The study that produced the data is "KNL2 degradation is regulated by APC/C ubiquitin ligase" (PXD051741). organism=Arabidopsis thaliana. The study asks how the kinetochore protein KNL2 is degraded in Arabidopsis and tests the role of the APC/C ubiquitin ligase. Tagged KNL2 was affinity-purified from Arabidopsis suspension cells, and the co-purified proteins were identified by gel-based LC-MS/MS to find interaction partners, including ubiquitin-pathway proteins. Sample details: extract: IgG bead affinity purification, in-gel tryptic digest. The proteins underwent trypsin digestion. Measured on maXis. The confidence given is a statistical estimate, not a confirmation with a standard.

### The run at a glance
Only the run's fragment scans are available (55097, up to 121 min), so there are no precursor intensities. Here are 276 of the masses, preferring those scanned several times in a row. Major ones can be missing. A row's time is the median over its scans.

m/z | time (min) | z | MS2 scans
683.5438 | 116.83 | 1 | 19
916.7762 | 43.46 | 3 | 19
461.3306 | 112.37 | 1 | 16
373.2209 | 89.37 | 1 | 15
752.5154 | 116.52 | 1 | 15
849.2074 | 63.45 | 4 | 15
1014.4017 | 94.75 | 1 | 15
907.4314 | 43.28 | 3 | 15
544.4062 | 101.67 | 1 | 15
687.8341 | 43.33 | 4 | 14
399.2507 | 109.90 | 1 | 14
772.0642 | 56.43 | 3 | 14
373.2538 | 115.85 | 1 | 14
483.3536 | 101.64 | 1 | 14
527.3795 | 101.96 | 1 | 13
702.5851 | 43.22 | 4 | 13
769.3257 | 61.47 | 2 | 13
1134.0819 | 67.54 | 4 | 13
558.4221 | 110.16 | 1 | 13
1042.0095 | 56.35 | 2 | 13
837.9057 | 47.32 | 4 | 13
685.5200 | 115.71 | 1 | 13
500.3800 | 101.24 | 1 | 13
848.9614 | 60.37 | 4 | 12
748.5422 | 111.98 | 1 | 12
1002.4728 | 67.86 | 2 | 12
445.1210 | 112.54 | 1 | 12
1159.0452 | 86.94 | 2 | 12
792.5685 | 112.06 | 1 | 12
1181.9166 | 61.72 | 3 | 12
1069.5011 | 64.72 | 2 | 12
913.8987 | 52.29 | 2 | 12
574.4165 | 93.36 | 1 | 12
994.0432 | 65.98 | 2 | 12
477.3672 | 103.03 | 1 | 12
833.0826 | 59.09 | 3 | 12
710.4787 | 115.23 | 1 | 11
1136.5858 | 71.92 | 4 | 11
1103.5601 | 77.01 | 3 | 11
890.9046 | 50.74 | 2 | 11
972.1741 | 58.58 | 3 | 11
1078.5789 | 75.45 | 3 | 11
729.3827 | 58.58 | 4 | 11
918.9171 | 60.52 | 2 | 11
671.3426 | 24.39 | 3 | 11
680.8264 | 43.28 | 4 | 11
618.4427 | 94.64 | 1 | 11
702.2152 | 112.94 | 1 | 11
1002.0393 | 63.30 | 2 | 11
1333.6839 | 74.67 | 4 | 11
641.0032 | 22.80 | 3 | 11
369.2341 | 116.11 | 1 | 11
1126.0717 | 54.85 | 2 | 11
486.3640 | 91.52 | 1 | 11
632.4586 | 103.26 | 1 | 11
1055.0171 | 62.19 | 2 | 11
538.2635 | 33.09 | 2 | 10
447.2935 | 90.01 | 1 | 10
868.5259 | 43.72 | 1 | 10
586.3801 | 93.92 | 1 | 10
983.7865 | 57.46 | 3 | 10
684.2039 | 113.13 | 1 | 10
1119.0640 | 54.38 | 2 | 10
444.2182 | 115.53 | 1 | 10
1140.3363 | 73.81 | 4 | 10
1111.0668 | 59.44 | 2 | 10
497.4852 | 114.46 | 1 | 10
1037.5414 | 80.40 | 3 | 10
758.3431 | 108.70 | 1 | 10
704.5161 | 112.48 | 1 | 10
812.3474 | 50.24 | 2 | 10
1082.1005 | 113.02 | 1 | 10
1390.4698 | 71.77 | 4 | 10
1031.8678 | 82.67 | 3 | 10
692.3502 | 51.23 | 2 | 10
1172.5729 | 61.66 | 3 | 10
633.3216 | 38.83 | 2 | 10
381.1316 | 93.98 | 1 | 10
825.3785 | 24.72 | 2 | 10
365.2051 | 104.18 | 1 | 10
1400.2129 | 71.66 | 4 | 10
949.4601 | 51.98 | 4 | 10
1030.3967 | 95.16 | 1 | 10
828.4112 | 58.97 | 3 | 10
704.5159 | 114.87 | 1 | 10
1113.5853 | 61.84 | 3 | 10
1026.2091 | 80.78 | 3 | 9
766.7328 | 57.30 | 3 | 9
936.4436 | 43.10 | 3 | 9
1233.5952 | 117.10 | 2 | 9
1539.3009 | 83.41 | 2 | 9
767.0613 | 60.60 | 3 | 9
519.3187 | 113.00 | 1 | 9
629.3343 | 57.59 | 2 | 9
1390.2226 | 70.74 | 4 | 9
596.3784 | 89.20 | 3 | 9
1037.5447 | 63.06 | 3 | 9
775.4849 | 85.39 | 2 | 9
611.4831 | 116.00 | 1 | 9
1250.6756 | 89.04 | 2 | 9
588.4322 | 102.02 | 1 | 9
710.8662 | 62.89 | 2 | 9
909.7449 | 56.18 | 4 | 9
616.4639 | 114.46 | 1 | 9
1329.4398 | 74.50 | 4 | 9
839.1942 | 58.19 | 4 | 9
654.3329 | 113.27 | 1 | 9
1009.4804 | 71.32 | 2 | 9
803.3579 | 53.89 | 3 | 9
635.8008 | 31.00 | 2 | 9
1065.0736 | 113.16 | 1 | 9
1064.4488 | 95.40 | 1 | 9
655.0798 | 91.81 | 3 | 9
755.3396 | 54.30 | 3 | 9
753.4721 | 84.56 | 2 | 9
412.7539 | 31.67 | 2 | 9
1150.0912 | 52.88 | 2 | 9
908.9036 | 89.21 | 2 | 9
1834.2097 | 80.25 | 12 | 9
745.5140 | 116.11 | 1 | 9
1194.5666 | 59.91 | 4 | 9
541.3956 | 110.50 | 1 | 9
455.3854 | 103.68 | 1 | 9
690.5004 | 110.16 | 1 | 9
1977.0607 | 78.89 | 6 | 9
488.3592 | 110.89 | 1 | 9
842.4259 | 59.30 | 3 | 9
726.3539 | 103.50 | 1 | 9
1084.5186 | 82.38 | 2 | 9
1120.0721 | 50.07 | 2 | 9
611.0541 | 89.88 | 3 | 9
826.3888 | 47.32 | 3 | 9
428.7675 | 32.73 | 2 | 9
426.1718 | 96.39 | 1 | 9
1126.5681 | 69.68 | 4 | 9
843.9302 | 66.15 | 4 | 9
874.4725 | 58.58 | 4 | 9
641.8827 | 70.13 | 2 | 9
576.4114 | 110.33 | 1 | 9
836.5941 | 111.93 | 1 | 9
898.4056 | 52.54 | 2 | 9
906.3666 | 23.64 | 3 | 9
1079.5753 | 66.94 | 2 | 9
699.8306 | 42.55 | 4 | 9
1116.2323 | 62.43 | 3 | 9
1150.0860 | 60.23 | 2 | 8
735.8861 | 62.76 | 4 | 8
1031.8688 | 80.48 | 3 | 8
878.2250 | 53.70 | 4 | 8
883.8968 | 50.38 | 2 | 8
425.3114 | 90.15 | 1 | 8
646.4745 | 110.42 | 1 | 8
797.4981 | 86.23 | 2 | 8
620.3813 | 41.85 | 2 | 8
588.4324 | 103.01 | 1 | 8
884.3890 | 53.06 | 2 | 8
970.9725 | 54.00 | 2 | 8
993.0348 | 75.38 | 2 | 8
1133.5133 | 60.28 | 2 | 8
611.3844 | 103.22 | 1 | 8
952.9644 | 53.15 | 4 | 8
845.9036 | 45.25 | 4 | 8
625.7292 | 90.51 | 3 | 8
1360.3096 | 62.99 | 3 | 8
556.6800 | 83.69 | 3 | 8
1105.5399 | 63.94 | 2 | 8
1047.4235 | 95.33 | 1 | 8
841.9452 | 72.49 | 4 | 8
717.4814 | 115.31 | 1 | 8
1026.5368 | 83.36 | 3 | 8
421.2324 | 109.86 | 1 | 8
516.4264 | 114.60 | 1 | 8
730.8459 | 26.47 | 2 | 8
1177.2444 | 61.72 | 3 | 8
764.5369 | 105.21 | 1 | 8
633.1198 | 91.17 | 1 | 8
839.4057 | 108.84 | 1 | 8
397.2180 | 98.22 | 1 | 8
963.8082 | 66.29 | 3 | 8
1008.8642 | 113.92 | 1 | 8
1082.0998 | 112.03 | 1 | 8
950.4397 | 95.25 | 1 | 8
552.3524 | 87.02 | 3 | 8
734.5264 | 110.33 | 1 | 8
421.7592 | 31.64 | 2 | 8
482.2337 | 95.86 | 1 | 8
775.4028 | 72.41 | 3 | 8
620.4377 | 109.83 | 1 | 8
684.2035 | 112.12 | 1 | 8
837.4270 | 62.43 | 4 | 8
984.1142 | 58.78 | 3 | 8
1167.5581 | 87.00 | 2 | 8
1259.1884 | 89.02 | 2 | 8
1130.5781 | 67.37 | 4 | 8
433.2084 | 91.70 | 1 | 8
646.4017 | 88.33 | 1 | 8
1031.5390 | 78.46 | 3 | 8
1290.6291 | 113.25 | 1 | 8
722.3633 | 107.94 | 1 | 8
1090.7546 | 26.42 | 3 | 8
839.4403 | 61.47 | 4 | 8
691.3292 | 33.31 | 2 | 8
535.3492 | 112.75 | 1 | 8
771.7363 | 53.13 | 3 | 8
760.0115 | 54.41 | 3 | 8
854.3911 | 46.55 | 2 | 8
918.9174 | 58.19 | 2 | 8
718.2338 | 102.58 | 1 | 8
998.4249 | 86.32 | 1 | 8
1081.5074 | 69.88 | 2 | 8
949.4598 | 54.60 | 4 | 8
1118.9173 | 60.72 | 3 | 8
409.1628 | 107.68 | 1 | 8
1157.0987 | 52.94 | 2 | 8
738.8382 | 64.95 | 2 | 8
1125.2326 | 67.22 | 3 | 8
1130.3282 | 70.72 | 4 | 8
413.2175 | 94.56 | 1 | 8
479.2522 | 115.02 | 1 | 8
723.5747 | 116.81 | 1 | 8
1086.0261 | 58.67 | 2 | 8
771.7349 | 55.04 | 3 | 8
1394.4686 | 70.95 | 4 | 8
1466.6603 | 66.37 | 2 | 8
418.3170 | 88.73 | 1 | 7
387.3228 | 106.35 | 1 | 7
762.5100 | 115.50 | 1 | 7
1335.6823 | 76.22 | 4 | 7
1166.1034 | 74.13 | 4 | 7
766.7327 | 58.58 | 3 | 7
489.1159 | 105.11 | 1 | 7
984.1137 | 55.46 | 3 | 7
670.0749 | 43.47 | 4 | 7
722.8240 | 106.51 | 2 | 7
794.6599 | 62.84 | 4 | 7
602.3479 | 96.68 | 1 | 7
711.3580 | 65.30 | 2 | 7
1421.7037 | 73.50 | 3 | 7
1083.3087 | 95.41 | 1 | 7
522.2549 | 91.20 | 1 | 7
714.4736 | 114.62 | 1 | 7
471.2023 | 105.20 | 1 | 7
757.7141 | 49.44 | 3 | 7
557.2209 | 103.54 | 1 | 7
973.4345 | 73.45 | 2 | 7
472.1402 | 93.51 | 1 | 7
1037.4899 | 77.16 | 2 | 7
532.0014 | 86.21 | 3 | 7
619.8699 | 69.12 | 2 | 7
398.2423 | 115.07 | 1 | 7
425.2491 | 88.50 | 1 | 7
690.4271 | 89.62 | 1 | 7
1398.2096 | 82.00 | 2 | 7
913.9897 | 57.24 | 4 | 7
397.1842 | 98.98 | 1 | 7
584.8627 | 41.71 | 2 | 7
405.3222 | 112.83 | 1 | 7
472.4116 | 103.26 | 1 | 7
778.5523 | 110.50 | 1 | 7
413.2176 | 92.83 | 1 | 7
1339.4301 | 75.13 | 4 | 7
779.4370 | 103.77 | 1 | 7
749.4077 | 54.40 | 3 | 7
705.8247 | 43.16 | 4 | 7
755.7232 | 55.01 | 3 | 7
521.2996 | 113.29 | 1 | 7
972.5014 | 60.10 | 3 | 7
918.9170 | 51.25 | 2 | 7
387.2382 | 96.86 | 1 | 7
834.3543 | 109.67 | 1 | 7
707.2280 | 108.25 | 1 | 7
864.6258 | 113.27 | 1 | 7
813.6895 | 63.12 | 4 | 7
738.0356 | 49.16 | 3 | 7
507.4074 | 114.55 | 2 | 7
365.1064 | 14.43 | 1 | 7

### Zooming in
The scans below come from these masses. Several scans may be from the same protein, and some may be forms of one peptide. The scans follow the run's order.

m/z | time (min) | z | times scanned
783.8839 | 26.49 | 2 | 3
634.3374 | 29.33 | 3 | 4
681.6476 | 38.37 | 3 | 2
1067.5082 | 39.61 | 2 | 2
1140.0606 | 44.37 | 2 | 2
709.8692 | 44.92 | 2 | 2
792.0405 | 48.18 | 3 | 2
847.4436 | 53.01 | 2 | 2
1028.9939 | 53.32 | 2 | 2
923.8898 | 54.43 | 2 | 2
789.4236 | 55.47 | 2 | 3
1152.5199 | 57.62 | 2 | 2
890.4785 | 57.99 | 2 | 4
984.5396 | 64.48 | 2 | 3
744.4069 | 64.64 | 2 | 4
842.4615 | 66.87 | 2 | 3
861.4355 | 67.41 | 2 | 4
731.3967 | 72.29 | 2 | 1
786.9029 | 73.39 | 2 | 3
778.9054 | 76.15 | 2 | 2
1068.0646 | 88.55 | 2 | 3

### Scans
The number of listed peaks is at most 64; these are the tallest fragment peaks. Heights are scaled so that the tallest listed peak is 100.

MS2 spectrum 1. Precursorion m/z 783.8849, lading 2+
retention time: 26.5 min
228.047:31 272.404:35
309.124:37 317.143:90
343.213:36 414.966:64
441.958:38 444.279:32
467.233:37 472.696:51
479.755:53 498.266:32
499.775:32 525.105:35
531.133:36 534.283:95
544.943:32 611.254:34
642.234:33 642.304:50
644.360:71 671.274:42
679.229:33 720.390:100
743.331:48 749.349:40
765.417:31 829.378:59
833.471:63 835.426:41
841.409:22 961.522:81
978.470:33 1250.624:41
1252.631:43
Possible peptides:
* SSAASSDQLSVSTQAK (good)
Protein: Protein TIC110, chloroplastic (TIC110, Q8LPR9)
Fragment annotation:
317.143	b4
534.283	y5
720.390	y7
829.378	b9-H2O
833.471	y8
961.522	y9
1250.624	y12

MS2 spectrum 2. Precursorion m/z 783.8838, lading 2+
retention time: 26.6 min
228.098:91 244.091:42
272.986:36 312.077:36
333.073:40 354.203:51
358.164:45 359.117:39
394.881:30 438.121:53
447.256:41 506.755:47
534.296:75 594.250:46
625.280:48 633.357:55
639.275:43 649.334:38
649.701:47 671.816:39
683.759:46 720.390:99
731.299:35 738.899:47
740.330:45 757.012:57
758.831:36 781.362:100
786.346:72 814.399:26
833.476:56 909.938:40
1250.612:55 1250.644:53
The same precursor as scan 1 and at about the same time. The peaks in common include that scan's y5, y7, y8 and y12.
Possible peptides:
* SSAASSDQLSVSTQAK (good)
Protein: Protein TIC110, chloroplastic (TIC110, Q8LPR9)
Fragment annotation:
228.098	b3-H2O
447.256	y4
534.296	y5
633.357	y6
720.390	y7
833.476	y8
1250.612	y12

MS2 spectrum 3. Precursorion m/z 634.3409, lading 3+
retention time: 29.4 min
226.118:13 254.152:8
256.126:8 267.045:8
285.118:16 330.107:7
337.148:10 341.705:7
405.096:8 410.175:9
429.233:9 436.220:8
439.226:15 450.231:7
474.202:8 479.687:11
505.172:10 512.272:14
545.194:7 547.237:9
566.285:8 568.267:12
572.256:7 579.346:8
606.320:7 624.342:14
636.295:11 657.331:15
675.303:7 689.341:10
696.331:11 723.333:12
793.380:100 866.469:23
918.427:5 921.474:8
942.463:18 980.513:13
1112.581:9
Possible peptides:
* RPADAILENKPQETYR (good)
Protein: Zinc finger (Ran-binding) family protein (SED1, Q9C7M2)
Fragment annotation:
439.226	y3
568.267	y4
624.342	b6
696.331	y5
793.380	y6
866.469	b8
921.474	y7
980.513	b9

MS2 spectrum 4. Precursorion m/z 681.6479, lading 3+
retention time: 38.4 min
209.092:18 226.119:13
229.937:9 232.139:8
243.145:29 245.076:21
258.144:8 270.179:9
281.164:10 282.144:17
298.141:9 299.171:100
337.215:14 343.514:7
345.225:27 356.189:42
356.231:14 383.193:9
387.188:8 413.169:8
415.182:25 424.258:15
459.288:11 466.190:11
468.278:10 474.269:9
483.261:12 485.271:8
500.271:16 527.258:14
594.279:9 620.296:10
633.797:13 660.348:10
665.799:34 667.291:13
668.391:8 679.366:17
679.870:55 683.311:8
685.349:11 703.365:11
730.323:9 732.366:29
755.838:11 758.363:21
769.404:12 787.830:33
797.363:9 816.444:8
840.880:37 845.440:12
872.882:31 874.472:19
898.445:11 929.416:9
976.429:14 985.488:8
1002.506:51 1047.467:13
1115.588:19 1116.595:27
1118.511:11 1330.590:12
Possible peptides:
* NALGIDEPDAAAM(ox)HM(ox)EIGR (firm)
Protein: Protein TIC110, chloroplastic (TIC110, Q8LPR9)
Fragment annotation:
232.139	y2
281.164	b3-H2O
282.144	b3-NH3
299.171	b3
345.225	y3
356.189	b4
413.169	internal EPDA
415.182	internal GIDE
474.269	y4
633.797	y12-CH4SO^2+
665.799	y12^2+
730.323	y13^2+
755.838	y14-CH4SO^2+
758.363	y6
787.830	y14^2+
840.880	y16-CH4SO^2+
872.882	y16^2+
929.416	y17^2+
976.429	y8
1047.467	y9
1118.511	y10
1330.590	y12

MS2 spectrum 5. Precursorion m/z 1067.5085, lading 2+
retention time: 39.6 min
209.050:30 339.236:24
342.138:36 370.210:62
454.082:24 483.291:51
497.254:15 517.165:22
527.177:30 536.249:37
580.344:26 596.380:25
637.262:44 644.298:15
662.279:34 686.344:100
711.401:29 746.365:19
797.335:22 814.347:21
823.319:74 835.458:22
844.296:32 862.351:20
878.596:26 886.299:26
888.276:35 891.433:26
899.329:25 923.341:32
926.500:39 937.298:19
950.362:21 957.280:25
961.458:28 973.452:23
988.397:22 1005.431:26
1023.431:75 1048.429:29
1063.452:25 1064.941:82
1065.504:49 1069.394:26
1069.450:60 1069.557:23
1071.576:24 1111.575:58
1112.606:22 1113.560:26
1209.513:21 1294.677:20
Possible peptides:
* IQQILDSQNASIDADM(ox)NNK (good)
Protein: ISWI chromatin-remodeling complex ATPase CHR17 (CHR17, F4JY24)
Fragment annotation:
370.210	b3
483.291	b4
596.380	b5
637.262	y5
644.298	y6-CH4SO
711.401	b6
823.319	y7
926.500	b8
1005.431	y9-H2O
1023.431	y9
1111.575	b10
1294.677	b12-NH3

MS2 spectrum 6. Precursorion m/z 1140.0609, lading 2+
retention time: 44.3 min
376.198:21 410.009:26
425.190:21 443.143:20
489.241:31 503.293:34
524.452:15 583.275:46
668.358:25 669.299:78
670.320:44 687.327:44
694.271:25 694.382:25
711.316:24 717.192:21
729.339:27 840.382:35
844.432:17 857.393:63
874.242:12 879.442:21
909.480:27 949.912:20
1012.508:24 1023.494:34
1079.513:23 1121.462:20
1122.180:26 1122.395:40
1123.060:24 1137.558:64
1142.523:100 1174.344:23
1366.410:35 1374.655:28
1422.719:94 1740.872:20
Possible peptides:
* EETLQQQPLTSDYGSVQTVR (tentative)
Protein: KIN14B-interacting protein At4g14310 (At4g14310, F4JUQ2), if the peptide is right
Fragment annotation:
503.293	y4
583.275	b5-H2O
729.339	b6
840.382	b7-NH3
857.393	b7
909.480	y8
1422.719	y13

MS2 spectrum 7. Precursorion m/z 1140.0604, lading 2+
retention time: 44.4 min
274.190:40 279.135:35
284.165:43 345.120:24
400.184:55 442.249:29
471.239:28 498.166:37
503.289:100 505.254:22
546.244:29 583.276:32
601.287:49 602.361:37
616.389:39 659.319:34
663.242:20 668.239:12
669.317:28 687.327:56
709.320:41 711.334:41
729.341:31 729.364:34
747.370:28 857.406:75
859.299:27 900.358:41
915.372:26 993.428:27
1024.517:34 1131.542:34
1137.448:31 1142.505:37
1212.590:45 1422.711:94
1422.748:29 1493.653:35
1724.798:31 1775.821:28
Possible peptides:
* EETLQQQPLTSDYGSVQTVR (good)
Protein: KIN14B-interacting protein At4g14310 (At4g14310, F4JUQ2)
Fragment annotation:
274.190	y2
503.289	y4
583.276	b5-H2O
601.287	b5
602.361	y5
711.334	b6-H2O
729.341	b6
857.406	b7
1024.517	y9
1131.542	prec-NH3^2+
1212.590	y11
1422.711	y13

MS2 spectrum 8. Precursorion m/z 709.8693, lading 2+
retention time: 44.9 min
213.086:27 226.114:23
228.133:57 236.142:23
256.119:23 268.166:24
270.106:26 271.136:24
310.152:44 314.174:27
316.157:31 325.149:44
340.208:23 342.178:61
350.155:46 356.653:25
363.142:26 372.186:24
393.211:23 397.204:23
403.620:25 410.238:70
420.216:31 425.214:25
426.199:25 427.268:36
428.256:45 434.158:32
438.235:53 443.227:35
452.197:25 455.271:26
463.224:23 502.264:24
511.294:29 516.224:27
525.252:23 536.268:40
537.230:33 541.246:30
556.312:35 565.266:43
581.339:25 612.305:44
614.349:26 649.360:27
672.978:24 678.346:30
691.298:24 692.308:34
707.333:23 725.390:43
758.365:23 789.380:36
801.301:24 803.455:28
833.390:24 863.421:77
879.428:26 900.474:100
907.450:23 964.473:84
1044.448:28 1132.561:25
Possible peptides:
* GGLNITGQLGDVM(ox)K (firm)
Protein: Lon protease homolog 1, mitochondrial (LON1, P93655)
Fragment annotation:
228.133	b3
325.149	b4-NH3
342.178	b4
393.211	y3
438.235	b5-NH3
556.312	b6
565.266	y5
614.349	y6-CH4SO
678.346	y6
789.380	y7-NH3
863.421	y8
900.474	y9-CH4SO
964.473	y9

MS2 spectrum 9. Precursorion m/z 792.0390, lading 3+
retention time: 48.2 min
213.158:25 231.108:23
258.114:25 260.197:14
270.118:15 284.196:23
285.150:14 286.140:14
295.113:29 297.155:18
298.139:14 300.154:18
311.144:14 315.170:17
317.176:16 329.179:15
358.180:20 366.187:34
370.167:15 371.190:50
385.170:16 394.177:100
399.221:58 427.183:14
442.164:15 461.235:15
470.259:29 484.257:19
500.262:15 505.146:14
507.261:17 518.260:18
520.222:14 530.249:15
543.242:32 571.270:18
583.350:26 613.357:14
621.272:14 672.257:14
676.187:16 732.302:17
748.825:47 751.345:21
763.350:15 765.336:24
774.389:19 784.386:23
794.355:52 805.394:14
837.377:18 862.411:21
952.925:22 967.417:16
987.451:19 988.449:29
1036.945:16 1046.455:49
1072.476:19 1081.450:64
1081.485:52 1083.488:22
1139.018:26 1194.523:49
Possible peptides:
* VLADAIFDSHEDQAIQESEEK (good)
Protein: Probable inactive histone-lysine N-methyltransferase SUVR2 (SUVR2, Q9FNC7)
Fragment annotation:
213.158	b2
284.196	b3
300.154	internal LAD
311.144	y5^2+
371.190	internal IQE
399.221	b4
470.259	b5
583.350	b6
621.272	y5
732.302	y6-NH3
765.336	y13^2+
862.411	y7
952.925	y16^2+
988.449	y17^2+
1036.945	y18-H2O^2+
1072.476	y19-H2O^2+
1081.485	y19^2+

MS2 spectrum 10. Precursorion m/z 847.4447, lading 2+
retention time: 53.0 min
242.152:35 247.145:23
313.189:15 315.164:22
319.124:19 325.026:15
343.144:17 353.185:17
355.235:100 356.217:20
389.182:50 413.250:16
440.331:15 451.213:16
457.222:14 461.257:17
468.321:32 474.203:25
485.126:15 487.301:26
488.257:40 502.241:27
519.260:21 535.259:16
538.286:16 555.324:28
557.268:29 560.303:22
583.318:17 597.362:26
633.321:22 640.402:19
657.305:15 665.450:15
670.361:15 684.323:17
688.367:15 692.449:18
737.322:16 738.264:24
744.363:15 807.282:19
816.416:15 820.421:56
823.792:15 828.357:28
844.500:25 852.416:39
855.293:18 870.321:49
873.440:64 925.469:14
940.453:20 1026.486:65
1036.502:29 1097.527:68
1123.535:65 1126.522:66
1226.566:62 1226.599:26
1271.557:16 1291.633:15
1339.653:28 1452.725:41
Possible peptides:
* LQLLEASSSEFNVTR (good)
Protein: Lon protease homolog 1, mitochondrial (LON1, P93655)
Fragment annotation:
242.152	b2
355.235	b3
356.217	internal LLE
468.321	b4
597.362	b5
852.416	y7
1026.486	y9
1097.527	y10
1226.566	y11
1339.653	y12
1452.725	y13

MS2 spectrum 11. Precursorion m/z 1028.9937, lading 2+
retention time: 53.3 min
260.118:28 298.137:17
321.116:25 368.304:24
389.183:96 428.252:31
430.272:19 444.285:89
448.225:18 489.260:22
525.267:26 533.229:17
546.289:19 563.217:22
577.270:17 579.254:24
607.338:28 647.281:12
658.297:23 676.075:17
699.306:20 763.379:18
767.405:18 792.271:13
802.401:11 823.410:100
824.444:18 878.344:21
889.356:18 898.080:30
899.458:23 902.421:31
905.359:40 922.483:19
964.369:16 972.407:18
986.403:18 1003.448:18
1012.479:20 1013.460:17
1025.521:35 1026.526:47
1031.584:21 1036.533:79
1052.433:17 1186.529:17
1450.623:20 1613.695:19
Possible peptides:
* GGDTSYNNLVNVTDYPLSK (good)
Protein: DExH-box ATP-dependent RNA helicase DExH15 chloroplastic (ISE2, B9DFG3)
Fragment annotation:
444.285	y4
563.217	b6-H2O
607.338	y5
792.271	b8-NH3
823.410	y7
905.359	b9-NH3
922.483	y8
1003.448	b10-H2O
1036.533	y9
1450.623	b14
1613.695	b15

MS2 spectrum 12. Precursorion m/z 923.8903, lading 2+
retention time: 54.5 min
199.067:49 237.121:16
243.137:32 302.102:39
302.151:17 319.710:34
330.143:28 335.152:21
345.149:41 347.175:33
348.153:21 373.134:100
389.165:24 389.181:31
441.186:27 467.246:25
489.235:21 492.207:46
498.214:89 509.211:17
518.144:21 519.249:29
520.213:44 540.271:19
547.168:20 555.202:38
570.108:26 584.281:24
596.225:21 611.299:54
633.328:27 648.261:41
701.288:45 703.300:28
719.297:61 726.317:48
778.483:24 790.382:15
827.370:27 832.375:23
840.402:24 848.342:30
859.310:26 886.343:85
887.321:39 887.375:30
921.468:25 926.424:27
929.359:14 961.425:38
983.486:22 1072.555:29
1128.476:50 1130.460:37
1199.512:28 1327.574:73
Possible peptides:
* GDEAFQAEIC(cam)DIYC(cam)R (firm)
Protein: Protein TIC110, chloroplastic (TIC110, Q8LPR9)
Fragment annotation:
302.102	b3
330.143	internal EAF-H2O
335.152	y2
348.153	internal EAF
373.134	b4
492.207	a5
498.214	y3
520.213	b5
611.299	y4
648.261	b6
701.288	b7-H2O
719.297	b7
726.317	y5
848.342	b8
886.343	y6
961.425	b9
1128.476	y8
1199.512	y9
1327.574	y10

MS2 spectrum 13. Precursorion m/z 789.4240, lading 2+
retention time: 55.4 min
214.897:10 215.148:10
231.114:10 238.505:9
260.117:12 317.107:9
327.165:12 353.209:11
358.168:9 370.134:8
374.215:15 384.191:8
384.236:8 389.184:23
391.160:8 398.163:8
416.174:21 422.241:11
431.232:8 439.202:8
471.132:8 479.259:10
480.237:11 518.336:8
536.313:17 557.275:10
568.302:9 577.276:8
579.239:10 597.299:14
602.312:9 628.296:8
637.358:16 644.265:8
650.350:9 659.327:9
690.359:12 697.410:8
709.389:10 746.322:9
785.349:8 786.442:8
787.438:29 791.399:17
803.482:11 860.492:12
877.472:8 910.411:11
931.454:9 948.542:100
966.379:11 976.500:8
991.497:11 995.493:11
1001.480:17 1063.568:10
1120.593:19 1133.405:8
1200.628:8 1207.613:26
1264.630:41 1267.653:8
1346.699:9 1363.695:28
Possible peptides:
* LTVGSGDPTLTFELK (firm)
Protein: AP-2 complex subunit alpha-2 (ALPHAC-AD, Q8LPK4)
Fragment annotation:
317.107	internal GSGD
536.313	y4
637.358	y5
948.542	y8
1063.568	y9
1120.593	y10
1207.613	y11
1264.630	y12
1346.699	y13-NH3
1363.695	y13

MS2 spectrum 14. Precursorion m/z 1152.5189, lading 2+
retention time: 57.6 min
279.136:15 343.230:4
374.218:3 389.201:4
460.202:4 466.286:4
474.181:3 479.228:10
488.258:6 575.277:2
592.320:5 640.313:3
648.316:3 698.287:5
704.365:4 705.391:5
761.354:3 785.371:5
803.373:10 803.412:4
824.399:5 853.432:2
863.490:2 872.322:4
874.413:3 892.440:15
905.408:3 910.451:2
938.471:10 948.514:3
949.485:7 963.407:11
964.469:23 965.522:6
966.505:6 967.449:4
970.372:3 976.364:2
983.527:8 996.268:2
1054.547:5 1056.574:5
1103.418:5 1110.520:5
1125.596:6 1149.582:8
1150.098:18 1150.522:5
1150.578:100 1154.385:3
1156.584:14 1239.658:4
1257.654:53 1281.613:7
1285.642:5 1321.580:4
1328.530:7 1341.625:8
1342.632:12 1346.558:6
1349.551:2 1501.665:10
Possible peptides:
* GVIAM(ox)EWC(cam)PSDSSYLLTC(cam)AK (good)
Protein: Protein transport protein SEC31 homolog B (SEC31B, Q8L611)
Fragment annotation:
479.228	y4
488.258	b5
575.277	y5-NH3
592.320	y5
705.391	y6
785.371	b7-H2O
803.373	b7
938.471	y8-NH3
963.407	b8
1341.625	y12
1342.632	y12 M+1
1349.551	b12
1501.665	y13

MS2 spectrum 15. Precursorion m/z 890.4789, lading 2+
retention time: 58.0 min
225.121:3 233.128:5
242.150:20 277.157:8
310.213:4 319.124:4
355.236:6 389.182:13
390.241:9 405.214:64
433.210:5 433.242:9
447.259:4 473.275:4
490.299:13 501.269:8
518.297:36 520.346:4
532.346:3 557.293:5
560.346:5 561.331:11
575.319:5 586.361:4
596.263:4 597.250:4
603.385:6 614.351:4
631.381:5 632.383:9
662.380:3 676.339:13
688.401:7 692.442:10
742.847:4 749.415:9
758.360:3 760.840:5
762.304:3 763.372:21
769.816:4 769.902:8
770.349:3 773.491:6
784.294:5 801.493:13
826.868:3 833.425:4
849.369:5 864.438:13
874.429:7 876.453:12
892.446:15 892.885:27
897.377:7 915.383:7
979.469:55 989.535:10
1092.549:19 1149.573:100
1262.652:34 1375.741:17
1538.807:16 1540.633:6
Possible peptides:
* LQYLLGIDDSTATTLR (firm)
Protein: a variant or close relative of Protein TIC110, chloroplastic (TIC110, Q8LPR9)
Fragment annotation:
225.121	b2-NH3
242.150	b2
390.241	internal YLL
405.214	b3
447.259	internal YLLG
473.275	y4-NH3
490.299	y4
501.269	b4-NH3
518.297	b4
561.331	y5
603.385	a5
614.351	b5-NH3
631.381	b5
662.380	y6
688.401	b6
749.415	y7
769.902	y14^2+
773.491	a7
801.493	b7
864.438	y8
979.469	y9
1092.549	y10
1149.573	y11
1262.652	y12
1375.741	y13
1538.807	y14

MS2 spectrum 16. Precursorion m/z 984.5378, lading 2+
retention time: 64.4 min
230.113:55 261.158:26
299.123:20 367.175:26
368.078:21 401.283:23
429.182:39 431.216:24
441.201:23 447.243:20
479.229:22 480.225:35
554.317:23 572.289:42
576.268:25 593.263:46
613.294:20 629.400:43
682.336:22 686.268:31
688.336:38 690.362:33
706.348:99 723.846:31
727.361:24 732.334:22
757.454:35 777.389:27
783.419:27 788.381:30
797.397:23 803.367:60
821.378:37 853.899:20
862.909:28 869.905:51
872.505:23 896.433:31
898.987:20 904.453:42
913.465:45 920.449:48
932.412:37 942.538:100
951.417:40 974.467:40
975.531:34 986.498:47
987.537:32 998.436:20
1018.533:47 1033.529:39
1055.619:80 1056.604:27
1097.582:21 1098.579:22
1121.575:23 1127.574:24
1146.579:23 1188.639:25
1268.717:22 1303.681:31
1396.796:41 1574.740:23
Possible peptides:
* ESELIQNVLANQEVILR (firm)
Protein: Protein CROWDED NUCLEI 4 (CRWN4, Q9FLH0)
Fragment annotation:
401.283	y3
441.201	b4-H2O
572.289	b5
629.400	y5
682.336	b6-H2O
757.454	y6
896.433	b8-NH3
913.465	b8
942.538	y8
975.531	prec-H2O^2+
1055.619	y9
1097.582	b10
1098.579	b10 M+1
1268.717	y11
1396.796	y12

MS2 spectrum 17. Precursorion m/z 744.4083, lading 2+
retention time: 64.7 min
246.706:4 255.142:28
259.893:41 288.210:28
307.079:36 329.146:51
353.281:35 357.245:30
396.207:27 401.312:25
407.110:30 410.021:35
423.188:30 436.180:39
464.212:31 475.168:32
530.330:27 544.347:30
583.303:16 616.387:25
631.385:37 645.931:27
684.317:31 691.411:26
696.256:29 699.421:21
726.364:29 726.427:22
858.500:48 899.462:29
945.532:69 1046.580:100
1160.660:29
Possible peptides:
* DVNLTSNLTEILR (firm)
Protein: KIN14B-interacting protein At4g14310 (At4g14310, F4JUQ2)
Fragment annotation:
329.146	b3
530.330	y4
631.385	y5
858.500	y7
945.532	y8
1046.580	y9

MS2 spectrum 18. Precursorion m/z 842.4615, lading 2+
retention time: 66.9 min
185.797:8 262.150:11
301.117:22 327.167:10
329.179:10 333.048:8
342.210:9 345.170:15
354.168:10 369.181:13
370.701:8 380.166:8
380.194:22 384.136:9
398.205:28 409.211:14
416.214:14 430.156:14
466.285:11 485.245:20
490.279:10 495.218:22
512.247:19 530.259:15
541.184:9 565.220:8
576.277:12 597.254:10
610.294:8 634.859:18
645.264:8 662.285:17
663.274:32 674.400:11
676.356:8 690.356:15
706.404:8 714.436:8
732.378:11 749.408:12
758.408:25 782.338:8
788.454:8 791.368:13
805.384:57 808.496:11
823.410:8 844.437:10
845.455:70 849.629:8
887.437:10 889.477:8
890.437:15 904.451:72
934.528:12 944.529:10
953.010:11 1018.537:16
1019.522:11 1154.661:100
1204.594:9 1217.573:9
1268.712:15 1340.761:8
Possible peptides:
* SVGTANPLVLIDEIDK (good)
Protein: Lon protease homolog 1, mitochondrial (LON1, P93655)
Fragment annotation:
327.167	b4-H2O
329.179	internal VGTA
345.170	b4
398.205	b5-H2O
416.214	b5
512.247	b6-H2O
530.259	b6
610.294	b7-NH3
634.859	y11^2+
732.378	y6
749.408	y14^2+
845.455	y7
934.528	b10-H2O
944.529	y8
1154.661	y10
1268.712	y11

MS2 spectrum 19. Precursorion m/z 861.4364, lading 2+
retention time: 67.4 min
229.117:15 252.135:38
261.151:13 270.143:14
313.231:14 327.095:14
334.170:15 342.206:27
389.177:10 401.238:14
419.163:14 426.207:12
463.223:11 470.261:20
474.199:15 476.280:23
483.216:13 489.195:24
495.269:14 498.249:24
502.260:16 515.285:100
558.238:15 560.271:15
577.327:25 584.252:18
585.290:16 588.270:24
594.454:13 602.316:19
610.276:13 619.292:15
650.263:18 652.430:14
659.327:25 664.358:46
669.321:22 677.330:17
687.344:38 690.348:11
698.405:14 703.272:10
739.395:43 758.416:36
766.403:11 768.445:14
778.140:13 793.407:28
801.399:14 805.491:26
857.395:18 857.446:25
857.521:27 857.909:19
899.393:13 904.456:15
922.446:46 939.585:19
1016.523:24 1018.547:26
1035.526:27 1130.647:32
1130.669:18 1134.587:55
Possible peptides:
* EDPFVVLEESTSTLR (firm)
Protein: Auxilin-related protein 2 (At4g12770, Q0WQ57)
Fragment annotation:
476.280	y4
489.195	b4
560.271	a5
577.327	y5
588.270	b5
664.358	y6
669.321	b6-H2O
739.395	y13^2+
793.407	y7
922.446	y8
1035.526	y9
1134.587	y10

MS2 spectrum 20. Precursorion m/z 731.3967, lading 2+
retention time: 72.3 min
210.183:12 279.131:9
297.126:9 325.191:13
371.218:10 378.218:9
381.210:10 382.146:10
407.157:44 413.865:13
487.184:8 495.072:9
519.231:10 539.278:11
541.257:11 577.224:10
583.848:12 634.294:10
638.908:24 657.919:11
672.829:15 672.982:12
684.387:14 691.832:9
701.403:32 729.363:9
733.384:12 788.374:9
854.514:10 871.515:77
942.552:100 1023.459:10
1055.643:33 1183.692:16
Possible peptides:
* DYQLAGLNWLIR (good)
Protein: ISWI chromatin-remodeling complex ATPase CHR17 (CHR17, F4JY24) (or a close relative)
Fragment annotation:
407.157	b3
684.387	y5-NH3
701.403	y5
871.515	y7
942.552	y8
1055.643	y9
1183.692	y10

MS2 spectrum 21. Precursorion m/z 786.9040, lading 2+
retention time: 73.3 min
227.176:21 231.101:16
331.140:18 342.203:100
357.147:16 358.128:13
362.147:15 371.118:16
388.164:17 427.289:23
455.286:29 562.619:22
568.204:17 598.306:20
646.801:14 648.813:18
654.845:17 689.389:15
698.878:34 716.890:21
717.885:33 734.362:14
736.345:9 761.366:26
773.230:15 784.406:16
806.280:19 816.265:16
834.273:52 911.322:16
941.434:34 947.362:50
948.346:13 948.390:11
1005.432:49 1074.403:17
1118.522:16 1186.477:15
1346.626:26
Possible peptides:
* LLDILEDYLM(ox)YR (firm)
Protein: ISWI chromatin-remodeling complex ATPase CHR17 (CHR17, F4JY24) (or a close relative)
Fragment annotation:
227.176	b2
342.203	b3
427.289	a4
455.286	b4
598.306	y4
761.366	y5
941.434	y7-CH4SO
1005.432	y7
1118.522	y8
1346.626	y10

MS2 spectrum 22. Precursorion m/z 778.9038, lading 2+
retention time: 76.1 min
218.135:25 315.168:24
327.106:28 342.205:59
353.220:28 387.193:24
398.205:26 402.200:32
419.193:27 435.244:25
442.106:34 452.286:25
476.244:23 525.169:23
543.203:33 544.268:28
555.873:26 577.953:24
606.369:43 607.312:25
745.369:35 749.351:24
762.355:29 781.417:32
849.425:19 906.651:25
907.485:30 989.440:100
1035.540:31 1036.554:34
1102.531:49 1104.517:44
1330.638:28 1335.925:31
Relative to scan 21, this peptide measures about 16.00 Da lighter. Shared peaks include scan 21's b3. Moved by the same mass: scan 21's y5 to 745.369, y7 to 989.440, y8 to 1102.531, y10 to 1330.638.
Possible peptides:
* LLDILEDYLMYR (good)
Protein: ISWI chromatin-remodeling complex ATPase CHR17 (CHR17, F4JY24) (or a close relative)
Fragment annotation:
342.205	b3
745.369	y5
989.440	y7
1102.531	y8
1330.638	y10

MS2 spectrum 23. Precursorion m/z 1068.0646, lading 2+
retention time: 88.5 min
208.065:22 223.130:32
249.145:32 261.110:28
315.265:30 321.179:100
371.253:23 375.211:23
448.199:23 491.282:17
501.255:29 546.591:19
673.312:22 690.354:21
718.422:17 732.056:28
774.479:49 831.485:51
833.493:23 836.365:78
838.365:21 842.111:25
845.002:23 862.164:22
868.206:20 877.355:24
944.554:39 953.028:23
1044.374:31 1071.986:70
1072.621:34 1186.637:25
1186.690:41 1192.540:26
Possible peptides:
* DDSEYLLLNQLGGILGLSSK (good)
Protein: Protein TIC110, chloroplastic (TIC110, Q8LPR9)
Fragment annotation:
321.179	y3
491.282	y5
774.479	y8
831.485	y9
836.365	b7
845.002	y16^2+
953.028	y18^2+
1072.621	y11
1186.690	y12

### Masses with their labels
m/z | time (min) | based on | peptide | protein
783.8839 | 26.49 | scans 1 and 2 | SSAASSDQLSVSTQAK | TIC110
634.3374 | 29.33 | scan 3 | RPADAILENKPQETYR | SED1
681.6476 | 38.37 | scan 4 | NALGIDEPDAAAM(ox)HM(ox)EIGR | TIC110
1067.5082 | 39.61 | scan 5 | IQQILDSQNASIDADM(ox)NNK | CHR17
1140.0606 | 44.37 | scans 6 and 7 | EETLQQQPLTSDYGSVQTVR | At4g14310
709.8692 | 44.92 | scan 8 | GGLNITGQLGDVM(ox)K | LON1
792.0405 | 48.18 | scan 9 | VLADAIFDSHEDQAIQESEEK | SUVR2
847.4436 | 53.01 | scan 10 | LQLLEASSSEFNVTR | LON1
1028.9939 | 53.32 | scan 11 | GGDTSYNNLVNVTDYPLSK | ISE2
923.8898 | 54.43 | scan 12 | GDEAFQAEIC(cam)DIYC(cam)R | TIC110
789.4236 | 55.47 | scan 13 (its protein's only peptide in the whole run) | LTVGSGDPTLTFELK | ALPHAC-AD (rests on one peptide)
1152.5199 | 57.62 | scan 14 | GVIAM(ox)EWC(cam)PSDSSYLLTC(cam)AK | SEC31B
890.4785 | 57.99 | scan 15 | LQYLLGIDDSTATTLR | a variant or close relative of TIC110
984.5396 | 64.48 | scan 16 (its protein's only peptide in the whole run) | ESELIQNVLANQEVILR | CRWN4 (rests on one peptide)
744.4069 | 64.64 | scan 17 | DVNLTSNLTEILR | At4g14310
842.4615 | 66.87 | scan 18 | SVGTANPLVLIDEIDK | LON1
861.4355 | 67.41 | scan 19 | EDPFVVLEESTSTLR | At4g12770
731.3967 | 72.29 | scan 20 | DYQLAGLNWLIR | CHR17 (or a close relative)
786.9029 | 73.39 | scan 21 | LLDILEDYLM(ox)YR | CHR17 (or a close relative)
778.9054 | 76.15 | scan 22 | LLDILEDYLMYR | CHR17 (or a close relative)
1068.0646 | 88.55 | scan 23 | DDSEYLLLNQLGGILGLSSK | TIC110

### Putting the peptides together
- Scans 1, 2, 4, 12, 15 and 23: 5 peptides of Protein TIC110, chloroplastic (TIC110, Q8LPR9) or of its close relatives.
- Scans 5, 20, 21 and 22: 3 peptides of ISWI chromatin-remodeling complex ATPase CHR17 (CHR17, F4JY24). These scans cover residues 100-118, 196-207 and 523-534 of its 1069 residues. 2 of the peptides could also come from a close relative.
- Scans 7 and 17: 2 peptides of KIN14B-interacting protein At4g14310 (At4g14310, F4JUQ2). These scans cover residues 427-439 and 866-885 of its 920 residues. Scan 6 may belong here too.
- Scans 8, 10 and 18: 3 peptides of Lon protease homolog 1, mitochondrial (LON1, P93655). These scans cover residues 386-400, 520-535 and 784-797 of its 940 residues.